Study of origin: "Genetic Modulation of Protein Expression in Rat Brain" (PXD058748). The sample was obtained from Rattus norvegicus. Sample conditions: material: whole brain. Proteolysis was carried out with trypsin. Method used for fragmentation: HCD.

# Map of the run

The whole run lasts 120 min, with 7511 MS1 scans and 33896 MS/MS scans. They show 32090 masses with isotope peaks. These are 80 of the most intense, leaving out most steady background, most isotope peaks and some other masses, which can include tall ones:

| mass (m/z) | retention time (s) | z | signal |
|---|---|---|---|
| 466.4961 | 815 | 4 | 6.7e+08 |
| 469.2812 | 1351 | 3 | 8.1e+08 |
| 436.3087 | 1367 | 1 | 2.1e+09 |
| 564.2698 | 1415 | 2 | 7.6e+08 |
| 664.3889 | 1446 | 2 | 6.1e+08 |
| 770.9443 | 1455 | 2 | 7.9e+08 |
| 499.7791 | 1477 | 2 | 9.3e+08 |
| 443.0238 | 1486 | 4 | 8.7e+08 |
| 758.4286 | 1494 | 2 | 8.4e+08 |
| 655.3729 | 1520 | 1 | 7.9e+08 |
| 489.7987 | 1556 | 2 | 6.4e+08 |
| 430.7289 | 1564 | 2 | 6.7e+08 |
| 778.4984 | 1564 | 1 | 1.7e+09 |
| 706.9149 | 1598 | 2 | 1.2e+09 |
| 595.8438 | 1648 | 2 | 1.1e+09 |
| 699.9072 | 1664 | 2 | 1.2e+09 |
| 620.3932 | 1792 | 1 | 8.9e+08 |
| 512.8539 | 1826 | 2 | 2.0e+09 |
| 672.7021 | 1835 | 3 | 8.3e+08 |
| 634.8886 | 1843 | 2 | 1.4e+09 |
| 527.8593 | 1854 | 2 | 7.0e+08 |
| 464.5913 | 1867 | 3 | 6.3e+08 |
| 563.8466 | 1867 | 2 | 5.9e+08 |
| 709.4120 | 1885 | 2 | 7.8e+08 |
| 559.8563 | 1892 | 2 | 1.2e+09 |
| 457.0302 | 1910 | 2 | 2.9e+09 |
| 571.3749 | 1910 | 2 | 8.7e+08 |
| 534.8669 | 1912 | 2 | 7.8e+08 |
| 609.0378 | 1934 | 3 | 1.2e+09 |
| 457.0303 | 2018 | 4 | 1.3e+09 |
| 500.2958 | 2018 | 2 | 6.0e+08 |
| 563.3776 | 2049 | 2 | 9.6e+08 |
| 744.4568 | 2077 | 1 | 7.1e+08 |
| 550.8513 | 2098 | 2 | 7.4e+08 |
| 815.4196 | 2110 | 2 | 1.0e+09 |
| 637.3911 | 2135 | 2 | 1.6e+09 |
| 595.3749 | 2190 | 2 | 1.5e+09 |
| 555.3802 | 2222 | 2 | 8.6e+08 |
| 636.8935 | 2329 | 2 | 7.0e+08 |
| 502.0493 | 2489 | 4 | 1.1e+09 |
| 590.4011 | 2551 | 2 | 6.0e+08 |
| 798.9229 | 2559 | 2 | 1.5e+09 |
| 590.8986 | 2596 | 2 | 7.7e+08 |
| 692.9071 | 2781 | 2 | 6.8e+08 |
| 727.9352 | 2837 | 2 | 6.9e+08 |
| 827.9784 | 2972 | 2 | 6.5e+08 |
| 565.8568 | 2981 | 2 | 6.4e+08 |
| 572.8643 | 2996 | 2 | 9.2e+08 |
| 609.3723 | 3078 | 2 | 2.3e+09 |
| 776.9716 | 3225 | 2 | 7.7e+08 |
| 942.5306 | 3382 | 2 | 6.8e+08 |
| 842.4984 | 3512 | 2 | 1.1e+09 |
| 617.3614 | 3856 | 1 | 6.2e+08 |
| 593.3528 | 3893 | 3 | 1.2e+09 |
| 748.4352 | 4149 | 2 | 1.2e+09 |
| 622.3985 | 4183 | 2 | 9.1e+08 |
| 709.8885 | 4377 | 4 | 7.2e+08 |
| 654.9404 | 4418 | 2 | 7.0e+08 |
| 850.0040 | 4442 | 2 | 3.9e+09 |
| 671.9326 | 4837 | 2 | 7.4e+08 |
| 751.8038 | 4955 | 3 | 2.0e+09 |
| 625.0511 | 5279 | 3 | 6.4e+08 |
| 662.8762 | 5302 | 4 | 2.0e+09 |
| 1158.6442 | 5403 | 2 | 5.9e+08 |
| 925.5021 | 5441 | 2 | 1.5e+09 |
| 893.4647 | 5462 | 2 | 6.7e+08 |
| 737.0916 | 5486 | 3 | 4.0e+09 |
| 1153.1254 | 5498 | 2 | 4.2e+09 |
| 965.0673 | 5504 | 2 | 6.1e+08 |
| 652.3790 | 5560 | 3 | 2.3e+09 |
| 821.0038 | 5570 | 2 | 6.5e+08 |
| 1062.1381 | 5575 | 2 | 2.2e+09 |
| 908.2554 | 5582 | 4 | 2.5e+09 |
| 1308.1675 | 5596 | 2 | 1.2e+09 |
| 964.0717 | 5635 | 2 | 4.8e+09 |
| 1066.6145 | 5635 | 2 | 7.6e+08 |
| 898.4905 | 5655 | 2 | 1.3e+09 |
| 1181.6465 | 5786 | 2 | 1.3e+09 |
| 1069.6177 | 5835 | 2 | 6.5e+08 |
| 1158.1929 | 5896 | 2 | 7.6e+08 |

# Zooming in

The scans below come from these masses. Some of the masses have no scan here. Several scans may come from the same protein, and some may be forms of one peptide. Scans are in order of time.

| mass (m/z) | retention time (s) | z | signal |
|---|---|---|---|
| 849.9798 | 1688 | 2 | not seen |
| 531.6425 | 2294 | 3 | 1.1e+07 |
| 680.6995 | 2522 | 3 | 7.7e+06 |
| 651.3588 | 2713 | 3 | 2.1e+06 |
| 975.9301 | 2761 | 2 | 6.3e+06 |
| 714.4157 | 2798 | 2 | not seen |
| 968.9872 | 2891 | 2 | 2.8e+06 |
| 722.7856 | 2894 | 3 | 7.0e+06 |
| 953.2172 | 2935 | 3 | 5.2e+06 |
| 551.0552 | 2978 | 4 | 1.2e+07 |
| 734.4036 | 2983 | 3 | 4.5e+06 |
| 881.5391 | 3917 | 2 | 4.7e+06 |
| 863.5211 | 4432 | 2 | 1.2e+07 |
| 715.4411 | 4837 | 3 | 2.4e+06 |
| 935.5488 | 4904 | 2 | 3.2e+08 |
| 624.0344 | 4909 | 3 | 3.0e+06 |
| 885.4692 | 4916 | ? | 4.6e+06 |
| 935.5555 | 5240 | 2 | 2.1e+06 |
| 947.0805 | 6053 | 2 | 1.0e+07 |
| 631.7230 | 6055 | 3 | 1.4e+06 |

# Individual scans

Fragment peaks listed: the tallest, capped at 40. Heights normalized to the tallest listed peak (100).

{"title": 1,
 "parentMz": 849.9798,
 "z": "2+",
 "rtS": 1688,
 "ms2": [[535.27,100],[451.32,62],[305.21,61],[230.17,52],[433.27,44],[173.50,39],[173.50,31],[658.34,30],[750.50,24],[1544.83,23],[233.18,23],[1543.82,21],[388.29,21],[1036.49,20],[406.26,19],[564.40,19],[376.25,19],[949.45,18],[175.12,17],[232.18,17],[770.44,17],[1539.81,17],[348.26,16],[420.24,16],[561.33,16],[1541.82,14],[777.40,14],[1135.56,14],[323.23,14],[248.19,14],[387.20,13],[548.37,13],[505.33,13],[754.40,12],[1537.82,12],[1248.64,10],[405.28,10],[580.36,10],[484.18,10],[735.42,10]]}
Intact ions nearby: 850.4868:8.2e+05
Top hit: (tmtpro)-QQSEGDSVIK(tmtpro)
Chance of being right: 99%
Ion assignments:
ion	m/z
y1	451.32
cleaved tag	305.21
b1	433.27
y4	750.50
b7	1036.49
y2	564.40
b6	949.45
b2	561.33
b4	777.40
b8	1135.56
b9	1248.64
a1	405.28

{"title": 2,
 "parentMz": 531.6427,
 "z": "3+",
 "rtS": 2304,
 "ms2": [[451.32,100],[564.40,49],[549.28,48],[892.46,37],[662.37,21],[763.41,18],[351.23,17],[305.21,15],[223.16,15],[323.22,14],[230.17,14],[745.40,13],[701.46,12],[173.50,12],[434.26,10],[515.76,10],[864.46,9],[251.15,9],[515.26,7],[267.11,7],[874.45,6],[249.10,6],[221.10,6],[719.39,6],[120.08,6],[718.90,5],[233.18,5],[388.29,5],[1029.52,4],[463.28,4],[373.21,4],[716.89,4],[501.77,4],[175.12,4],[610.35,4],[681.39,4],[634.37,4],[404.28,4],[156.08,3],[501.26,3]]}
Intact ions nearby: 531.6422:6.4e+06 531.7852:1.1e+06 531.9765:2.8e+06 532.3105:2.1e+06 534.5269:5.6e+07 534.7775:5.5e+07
Top hit: (tmtpro)-EDLTEHIK(tmtpro)
Chance of being right: 99%
Ion assignments:
ion	m/z
y1	451.32
y2	564.40
b2	549.28
b5	892.46
b3	662.37
b4	763.41
y3++	351.23
cleaved tag	305.21
internal HI-CO	223.16
b4-H2O	745.40
y3	701.46
b1	434.26
a5	864.46
internal HI	251.15
b6++	515.26
internal EH	267.11
b5-H2O	874.45
internal EH-H2O	249.10
b6	1029.52
a3	634.37

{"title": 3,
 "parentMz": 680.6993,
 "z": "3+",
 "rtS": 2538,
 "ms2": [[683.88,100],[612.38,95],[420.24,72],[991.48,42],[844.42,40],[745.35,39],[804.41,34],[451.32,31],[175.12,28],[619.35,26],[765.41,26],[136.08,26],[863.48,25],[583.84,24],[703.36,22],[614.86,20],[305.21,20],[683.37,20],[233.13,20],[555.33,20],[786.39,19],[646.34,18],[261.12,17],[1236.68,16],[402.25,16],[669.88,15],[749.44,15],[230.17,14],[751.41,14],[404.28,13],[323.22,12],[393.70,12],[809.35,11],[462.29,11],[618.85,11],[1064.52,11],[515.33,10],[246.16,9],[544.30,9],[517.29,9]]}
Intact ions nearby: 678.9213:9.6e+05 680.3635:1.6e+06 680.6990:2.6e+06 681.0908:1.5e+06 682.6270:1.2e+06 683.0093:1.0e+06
Top hit: (tmtpro)-DPEGTPYINHPIGVAR
Chance of being right: 99%
Ion assignments:
ion	m/z
y6	612.38
b1	420.24
b5	804.41
y1	175.12
immonium Y	136.08
y8	863.48
b4	703.36
cleaved tag	305.21
internal PY-CO	233.13
b5-H2O	786.39
b3	646.34
internal PY	261.12
y11	1236.68
y4	402.25
y7	749.44
y11++	618.85
b7	1064.52
y5	515.33
y2	246.16
b2	517.29

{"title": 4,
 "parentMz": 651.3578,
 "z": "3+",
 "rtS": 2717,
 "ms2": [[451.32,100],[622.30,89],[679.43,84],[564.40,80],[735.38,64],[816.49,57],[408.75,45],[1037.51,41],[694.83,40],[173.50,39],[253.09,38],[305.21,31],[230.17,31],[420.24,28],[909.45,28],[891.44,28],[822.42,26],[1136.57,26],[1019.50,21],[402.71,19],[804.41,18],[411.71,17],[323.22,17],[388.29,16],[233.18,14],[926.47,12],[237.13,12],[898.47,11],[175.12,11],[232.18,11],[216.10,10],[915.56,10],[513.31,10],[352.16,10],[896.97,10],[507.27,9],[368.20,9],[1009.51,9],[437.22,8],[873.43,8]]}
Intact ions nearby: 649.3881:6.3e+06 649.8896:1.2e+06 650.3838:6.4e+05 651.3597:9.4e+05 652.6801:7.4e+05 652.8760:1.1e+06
Top hit: (tmtpro)-DSDLSSQVHDLK(tmtpro)
Chance of being right: 99%
Ion assignments:
ion	m/z
y1	451.32
b3	622.30
y3	679.43
y2	564.40
b4	735.38
y4	816.49
y4++	408.75
b7	1037.51
b10++	694.83
internal HD	253.09
cleaved tag	305.21
b1	420.24
b6	909.45
b6-H2O	891.44
b5	822.42
b8	1136.57
b7-H2O	1019.50
b5-H2O	804.41
internal VH	237.13
internal SQ	216.10
y5	915.56
y6-H2O++	513.31
internal VHD	352.16
b2	507.27
a7	1009.51

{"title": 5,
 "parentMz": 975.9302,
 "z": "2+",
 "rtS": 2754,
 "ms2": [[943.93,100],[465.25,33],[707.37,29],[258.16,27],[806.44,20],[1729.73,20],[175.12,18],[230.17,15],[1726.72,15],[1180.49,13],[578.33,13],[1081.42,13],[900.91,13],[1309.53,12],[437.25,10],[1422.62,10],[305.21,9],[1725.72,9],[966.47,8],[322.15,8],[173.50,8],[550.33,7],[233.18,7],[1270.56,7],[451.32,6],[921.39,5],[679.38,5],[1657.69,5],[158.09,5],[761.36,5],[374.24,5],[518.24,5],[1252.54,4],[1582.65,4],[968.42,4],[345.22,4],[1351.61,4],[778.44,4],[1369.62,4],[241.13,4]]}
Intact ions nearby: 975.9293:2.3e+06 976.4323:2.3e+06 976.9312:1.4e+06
Top hit: (tmtpro)-C(cam)IEVC(cam)C(cam)GSVMEM(ox)R
Chance of being right: 90%
Runners-up: (tmtpro)-C(cam)IEVC(cam)C(cam)GSVM(ox)EMR, probability 10%
The fragments leave the site open.
Ion assignments (first sequence):
ion	m/z
precursor-CH4SO++	943.93
b1	465.25
b3	707.37
y2-CH4SO	258.16
b4	806.44
y1	175.12
y10-CH4SO	1180.49
b2	578.33
y9-CH4SO	1081.42
y11-CH4SO	1309.53
a1	437.25
y12-CH4SO	1422.62
cleaved tag	305.21
b5	966.47
y2	322.15
a2	550.33
b8	1270.56
y8-CH4SO	921.39
a3	679.38
y1-NH3	158.09
y7-CH4SO	761.36
y4-CH4SO	518.24
b8-H2O	1252.54
b9-H2O	1351.61
a4	778.44
b9	1369.62

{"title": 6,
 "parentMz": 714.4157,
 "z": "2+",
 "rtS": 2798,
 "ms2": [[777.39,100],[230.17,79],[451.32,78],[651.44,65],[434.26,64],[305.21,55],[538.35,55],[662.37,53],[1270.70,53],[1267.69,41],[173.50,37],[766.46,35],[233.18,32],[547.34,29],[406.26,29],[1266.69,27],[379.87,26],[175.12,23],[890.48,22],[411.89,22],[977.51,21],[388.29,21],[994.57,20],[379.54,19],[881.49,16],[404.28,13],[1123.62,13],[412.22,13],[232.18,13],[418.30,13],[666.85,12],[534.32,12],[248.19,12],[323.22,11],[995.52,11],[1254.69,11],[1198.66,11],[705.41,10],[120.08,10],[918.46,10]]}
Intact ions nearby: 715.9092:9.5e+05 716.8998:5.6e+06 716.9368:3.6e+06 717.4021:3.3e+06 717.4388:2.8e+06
Top hit: (tmtpro)-ELDDLSK(tmtpro)
Chance of being right: 99%
Ion assignments:
ion	m/z
b4	777.39
y1	451.32
y3	651.44
b1	434.26
cleaved tag	305.21
y2	538.35
b3	662.37
y4	766.46
b2	547.34
a1	406.26
b5	890.48
b6	977.51
y6	994.57
y5	881.49
precursor-H2O++	705.41

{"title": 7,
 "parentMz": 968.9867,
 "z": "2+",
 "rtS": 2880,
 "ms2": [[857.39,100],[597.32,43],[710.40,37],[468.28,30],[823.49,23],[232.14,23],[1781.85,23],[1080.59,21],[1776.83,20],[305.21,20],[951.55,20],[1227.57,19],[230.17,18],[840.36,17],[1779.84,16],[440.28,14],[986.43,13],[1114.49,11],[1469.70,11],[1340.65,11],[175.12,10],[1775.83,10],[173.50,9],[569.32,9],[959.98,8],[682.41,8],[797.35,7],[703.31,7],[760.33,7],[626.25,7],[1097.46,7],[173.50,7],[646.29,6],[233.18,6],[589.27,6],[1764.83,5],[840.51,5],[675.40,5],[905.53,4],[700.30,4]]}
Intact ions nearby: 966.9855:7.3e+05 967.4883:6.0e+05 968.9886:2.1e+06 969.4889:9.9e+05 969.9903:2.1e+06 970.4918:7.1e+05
Top hit: (tmtpro)-YELLQEPGGGGGGGEGR
Chance of being right: 99%
Ion assignments:
ion	m/z
y11	857.39
b2	597.32
b3	710.40
b1	468.28
b4	823.49
y2	232.14
b6	1080.59
cleaved tag	305.21
b5	951.55
y14	1227.57
y11-NH3	840.36
a1	440.28
y12	986.43
y13	1114.49
y16	1469.70
y15	1340.65
y1	175.12
a2	569.32
precursor-H2O++	959.98
a3	682.41
y9	703.31
y10	760.33
y13-NH3	1097.46
y8	646.29
y7	589.27

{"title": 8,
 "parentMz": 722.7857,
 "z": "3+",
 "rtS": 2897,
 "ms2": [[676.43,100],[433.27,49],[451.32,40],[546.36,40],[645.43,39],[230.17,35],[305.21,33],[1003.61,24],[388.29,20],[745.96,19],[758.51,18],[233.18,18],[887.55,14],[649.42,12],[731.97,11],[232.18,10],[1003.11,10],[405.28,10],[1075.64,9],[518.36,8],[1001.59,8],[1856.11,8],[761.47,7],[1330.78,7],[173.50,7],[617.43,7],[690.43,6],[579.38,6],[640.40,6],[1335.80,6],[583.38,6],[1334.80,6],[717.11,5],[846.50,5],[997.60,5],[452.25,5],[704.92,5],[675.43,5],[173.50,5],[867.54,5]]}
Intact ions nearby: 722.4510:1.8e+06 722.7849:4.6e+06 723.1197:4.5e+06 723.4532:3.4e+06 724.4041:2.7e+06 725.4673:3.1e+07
Top hit: (tmtpro)-QLVLENGK(tmtpro)PQK(tmtpro)
Chance of being right: 99%
Ion assignments:
ion	m/z
y3	676.43
b1	433.27
y1	451.32
b2	546.36
b3	645.43
cleaved tag	305.21
b8++	745.96
b4	758.51
b5	887.55
a1	405.28
a2	518.36
b6	1001.59
y8++	761.47
a3	617.43
y2	579.38
y6++	640.40
y5++	583.38
precursor-NH3+++	717.11
y7++	704.92
y10++	867.54

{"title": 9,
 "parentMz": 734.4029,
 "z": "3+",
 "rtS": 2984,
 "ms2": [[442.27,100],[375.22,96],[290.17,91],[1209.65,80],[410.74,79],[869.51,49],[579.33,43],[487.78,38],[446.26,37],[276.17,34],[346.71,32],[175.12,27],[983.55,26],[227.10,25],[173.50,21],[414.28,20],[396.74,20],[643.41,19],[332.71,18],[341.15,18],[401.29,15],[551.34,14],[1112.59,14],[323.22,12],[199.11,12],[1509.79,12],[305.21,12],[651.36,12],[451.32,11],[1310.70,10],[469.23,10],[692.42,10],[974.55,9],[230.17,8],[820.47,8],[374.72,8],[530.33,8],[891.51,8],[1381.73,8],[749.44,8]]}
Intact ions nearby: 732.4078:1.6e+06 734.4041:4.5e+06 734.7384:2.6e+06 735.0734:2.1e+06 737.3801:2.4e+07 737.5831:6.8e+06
Top hit: (tmtpro)-HHLGAATPENPEIELLR
Chance of being right: 99%
Ion assignments:
ion	m/z
b1	442.27
b4++	375.22
b2++	290.17
y10	1209.65
b5++	410.74
y7	869.51
b2	579.33
b7-H2O++	487.78
b6++	446.26
b3++	346.71
y1	175.12
y8	983.55
internal PE	227.10
a1	414.28
y5	643.41
internal PEN	341.15
y3	401.29
a2	551.34
y9	1112.59
internal TP	199.11
y14	1509.79
cleaved tag	305.21
y11	1310.70
internal PEIE	469.23
b3	692.42
b7-H2O	974.55
b5	820.47
y4	530.33
b6	891.51
y12	1381.73
b4	749.44

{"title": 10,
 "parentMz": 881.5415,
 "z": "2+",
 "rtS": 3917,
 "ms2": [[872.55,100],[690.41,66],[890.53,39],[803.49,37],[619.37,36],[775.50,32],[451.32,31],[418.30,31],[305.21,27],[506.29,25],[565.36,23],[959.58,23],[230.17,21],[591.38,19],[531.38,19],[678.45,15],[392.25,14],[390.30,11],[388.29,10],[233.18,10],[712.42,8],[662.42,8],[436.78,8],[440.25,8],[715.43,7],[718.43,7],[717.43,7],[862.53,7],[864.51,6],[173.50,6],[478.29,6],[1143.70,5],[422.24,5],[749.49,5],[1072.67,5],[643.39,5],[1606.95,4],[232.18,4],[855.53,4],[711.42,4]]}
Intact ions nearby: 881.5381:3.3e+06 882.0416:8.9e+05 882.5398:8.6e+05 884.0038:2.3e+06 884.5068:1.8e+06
Top hit: (tmtpro)-SNLALSPPLNK(tmtpro)
Chance of being right: 99%
Ion assignments:
ion	m/z
y5	872.55
b4	690.41
b6	890.53
b5	803.49
b3	619.37
y4	775.50
y1	451.32
cleaved tag	305.21
b2	506.29
y2	565.36
y6	959.58
a3	591.38
y3	678.45
b1	392.25
a4	662.42
y5++	436.78
a6	862.53
a2	478.29
y8	1143.70
internal PPLN	422.24
y7	1072.67
y5-NH3	855.53

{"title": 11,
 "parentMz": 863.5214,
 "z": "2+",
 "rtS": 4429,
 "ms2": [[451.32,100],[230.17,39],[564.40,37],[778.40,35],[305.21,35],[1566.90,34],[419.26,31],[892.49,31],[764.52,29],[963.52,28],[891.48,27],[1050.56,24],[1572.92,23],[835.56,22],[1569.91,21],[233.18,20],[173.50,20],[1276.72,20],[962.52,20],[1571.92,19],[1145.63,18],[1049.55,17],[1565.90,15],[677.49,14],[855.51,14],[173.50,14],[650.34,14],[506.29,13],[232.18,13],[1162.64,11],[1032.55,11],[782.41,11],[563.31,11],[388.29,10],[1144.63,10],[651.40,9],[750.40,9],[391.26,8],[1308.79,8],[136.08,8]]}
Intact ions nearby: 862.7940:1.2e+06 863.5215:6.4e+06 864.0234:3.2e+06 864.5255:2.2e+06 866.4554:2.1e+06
Top hit: (tmtpro)-NSGSQLASLLK(tmtpro)
Chance of being right: 99%
Ion assignments:
ion	m/z
y1	451.32
y2	564.40
b5	778.40
cleaved tag	305.21
b1	419.26
y4	764.52
b6	891.48
y5	835.56
b7	962.52
b8	1049.55
y3	677.49
b4	650.34
b2	506.29
b9	1162.64
b3	563.31
b9-H2O	1144.63
a5	750.40
a1	391.26

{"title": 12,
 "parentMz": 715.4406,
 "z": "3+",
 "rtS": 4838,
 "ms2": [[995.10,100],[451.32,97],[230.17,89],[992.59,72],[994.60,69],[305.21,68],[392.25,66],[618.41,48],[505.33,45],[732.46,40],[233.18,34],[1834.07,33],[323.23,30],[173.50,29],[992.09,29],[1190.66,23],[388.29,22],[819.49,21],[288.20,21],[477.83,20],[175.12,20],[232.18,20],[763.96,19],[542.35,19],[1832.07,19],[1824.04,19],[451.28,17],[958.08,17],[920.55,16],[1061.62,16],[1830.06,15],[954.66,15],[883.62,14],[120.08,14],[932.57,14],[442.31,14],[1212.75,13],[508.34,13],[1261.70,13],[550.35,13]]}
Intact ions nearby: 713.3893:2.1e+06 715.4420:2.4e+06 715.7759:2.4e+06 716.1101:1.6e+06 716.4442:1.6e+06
Top hit: (tmtpro)-SLLNSLEEAK(tmtpro)K(tmtpro)
Chance of being right: 99%
Ion assignments:
ion	m/z
y1	451.32
cleaved tag	305.21
b1	392.25
b3	618.41
b2	505.33
b4	732.46
b8	1190.66
b5	819.49
y3++	477.83
y8++	763.96
y4++	542.35
b7	1061.62
y3	954.66
y2	883.62
b6	932.57
y2++	442.31
y5	1212.75
b9	1261.70

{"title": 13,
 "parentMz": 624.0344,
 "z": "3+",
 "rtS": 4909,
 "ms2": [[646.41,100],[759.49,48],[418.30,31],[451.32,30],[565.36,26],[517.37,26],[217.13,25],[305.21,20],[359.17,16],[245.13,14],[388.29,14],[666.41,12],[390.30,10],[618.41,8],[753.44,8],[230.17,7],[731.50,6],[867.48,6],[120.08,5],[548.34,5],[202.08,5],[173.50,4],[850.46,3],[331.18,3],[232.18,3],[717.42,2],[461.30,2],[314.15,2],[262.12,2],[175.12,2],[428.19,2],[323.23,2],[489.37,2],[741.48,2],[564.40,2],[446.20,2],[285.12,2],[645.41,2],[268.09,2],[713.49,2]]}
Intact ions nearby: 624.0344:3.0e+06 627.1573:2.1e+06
Top hit: (tmtpro)-IVEIPFNSTNK(tmtpro)
Chance of being right: 99%
Ion assignments:
ion	m/z
b3	646.41
b4	759.49
b1	418.30
y1	451.32
y2	565.36
b2	517.37
internal PF-CO	217.13
cleaved tag	305.21
internal PFN	359.17
internal PF	245.13
y3	666.41
a1	390.30
a3	618.41
y4	753.44
a4	731.50
y5	867.48
immonium F	120.08
y2-NH3	548.34
internal NS	202.08
y5-NH3	850.46
internal FN	262.12
a2	489.37
b4-H2O	741.48
internal PFNS	446.20

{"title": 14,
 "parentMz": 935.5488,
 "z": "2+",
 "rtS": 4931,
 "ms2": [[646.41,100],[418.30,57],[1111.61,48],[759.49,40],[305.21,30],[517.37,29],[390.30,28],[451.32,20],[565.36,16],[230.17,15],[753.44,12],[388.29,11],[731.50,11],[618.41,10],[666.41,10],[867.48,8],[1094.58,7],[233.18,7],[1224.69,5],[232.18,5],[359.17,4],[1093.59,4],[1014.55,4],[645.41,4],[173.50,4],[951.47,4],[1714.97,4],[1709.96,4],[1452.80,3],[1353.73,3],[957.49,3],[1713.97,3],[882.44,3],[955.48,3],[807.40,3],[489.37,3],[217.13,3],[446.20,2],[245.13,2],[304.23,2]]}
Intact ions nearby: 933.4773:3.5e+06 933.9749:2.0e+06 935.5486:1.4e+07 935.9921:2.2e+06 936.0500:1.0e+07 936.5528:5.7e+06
The same neutral mass as scan 13, at another charge and at about the same time. Shared peaks include that scan's b2, b3, b4, y1, y2, y3, y4 and y5.
Top hit: (tmtpro)-IVEIPFNSTNK(tmtpro)
Chance of being right: 99%
Ion assignments:
ion	m/z
b3	646.41
b1	418.30
y7	1111.61
b4	759.49
cleaved tag	305.21
b2	517.37
a1	390.30
y1	451.32
y2	565.36
y4	753.44
a4	731.50
a3	618.41
y3	666.41
y5	867.48
y7-NH3	1094.58
y8	1224.69
internal PFN	359.17
y7-H2O	1093.59
y6	1014.55
y10	1452.80
y9	1353.73
a2	489.37
internal PF-CO	217.13
internal PFNS	446.20
internal PF	245.13

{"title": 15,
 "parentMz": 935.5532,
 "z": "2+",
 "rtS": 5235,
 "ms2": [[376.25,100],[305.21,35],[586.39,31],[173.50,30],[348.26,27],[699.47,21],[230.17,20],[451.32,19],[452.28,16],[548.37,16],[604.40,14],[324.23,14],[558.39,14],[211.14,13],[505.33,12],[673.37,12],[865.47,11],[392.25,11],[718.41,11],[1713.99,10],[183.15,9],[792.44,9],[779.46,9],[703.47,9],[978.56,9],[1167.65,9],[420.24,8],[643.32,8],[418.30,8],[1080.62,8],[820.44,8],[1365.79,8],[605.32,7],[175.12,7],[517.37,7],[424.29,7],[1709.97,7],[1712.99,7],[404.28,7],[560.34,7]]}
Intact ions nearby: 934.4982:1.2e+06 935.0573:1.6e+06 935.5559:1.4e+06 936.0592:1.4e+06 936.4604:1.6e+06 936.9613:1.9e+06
Top hit: (tmtpro)-DNALFLIGSSPK(tmtpro)
Chance of being right: 99%
Ion assignments:
ion	m/z
cleaved tag	305.21
y1	451.32
y2	548.37
b5	865.47
a1	392.25
b4	718.41
y5	779.46
b6	978.56
b1	420.24
b3	605.32

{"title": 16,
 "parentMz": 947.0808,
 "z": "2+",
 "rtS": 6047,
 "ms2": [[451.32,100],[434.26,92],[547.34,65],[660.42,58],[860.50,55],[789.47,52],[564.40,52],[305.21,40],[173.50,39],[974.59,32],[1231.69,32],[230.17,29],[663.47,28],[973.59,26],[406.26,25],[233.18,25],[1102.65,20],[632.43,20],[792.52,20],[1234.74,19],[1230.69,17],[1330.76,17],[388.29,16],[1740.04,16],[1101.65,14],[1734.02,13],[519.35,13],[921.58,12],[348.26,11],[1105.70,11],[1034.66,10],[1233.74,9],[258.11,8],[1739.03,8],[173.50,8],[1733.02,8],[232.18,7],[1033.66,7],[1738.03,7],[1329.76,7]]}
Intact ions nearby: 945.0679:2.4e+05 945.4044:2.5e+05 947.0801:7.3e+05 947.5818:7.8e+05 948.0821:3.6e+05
Top hit: (tmtpro)-ELIEALQEVLK(tmtpro)
Chance of being right: 99%
Ion assignments:
ion	m/z
y1	451.32
b1	434.26
b2	547.34
b3	660.42
b5	860.50
b4	789.47
y2	564.40
cleaved tag	305.21
y3	663.47
b6	973.59
a1	406.26
a3	632.43
y4	792.52
b8	1230.69
b7	1101.65
a2	519.35
y8	1233.74
internal QE	258.11
y6	1033.66
b9	1329.76

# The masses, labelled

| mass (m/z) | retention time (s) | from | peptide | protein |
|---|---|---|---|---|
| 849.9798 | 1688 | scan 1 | (tmtpro)-QQSEGDSVIK(tmtpro) | Trip11 |
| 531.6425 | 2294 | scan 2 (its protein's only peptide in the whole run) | (tmtpro)-EDLTEHIK(tmtpro) | Mia2 (rests on one peptide) |
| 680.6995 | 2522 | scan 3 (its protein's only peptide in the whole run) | (tmtpro)-DPEGTPYINHPIGVAR | Hddc3 (rests on one peptide) |
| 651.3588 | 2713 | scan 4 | (tmtpro)-DSDLSSQVHDLK(tmtpro) | Trip11 |
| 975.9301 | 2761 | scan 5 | (tmtpro)-C(cam)IEVC(cam)C(cam)GSVMEM(ox)R (site uncertain) | Atp1a1 |
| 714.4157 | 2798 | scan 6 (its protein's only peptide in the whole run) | (tmtpro)-ELDDLSK(tmtpro) | Ube2l6 (rests on one peptide) |
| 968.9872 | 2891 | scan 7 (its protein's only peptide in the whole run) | (tmtpro)-YELLQEPGGGGGGGEGR | Pcdh7 (rests on one peptide) |
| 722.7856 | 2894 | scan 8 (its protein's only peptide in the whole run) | (tmtpro)-QLVLENGK(tmtpro)PQK(tmtpro) | Elovl4 (rests on one peptide) |
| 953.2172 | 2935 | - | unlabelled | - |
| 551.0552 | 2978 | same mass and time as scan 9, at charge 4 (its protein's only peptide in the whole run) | (tmtpro)-HHLGAATPENPEIELLR | Mycbp (rests on one peptide) |
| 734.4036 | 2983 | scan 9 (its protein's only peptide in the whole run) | (tmtpro)-HHLGAATPENPEIELLR | Mycbp (rests on one peptide) |
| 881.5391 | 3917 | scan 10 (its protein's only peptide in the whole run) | (tmtpro)-SNLALSPPLNK(tmtpro) | Ift22 (rests on one peptide) |
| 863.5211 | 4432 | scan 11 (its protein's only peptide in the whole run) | (tmtpro)-NSGSQLASLLK(tmtpro) | Sarm1 (rests on one peptide) |
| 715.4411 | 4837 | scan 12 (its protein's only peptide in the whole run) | (tmtpro)-SLLNSLEEAK(tmtpro)K(tmtpro) | Clu (rests on one peptide) |
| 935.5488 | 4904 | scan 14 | (tmtpro)-IVEIPFNSTNK(tmtpro) | Atp1a1 |
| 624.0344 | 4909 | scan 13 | (tmtpro)-IVEIPFNSTNK(tmtpro) | Atp1a1 |
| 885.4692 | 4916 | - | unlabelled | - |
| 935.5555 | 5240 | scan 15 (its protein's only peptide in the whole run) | (tmtpro)-DNALFLIGSSPK(tmtpro) | Parp14 (rests on one peptide) |
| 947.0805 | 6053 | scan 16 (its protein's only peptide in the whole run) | (tmtpro)-ELIEALQEVLK(tmtpro) | Cartpt (rests on one peptide) |
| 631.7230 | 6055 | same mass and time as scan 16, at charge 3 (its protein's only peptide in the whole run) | (tmtpro)-ELIEALQEVLK(tmtpro) | Cartpt (rests on one peptide) |

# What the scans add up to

- Scans 1 and 4: 2 peptides of Thyroid hormone receptor interactor 11 (Trip11, A0A8I5ZKA2). These scans cover residues 425-436 and 484-493 of its 1914 residues.
- Scans 5, 13 and 14: 2 peptides of Sodium/potassium-transporting ATPase subunit alpha-1 (Atp1a1, P06685). These scans cover residues 459-471 and 477-487 of its 1023 residues.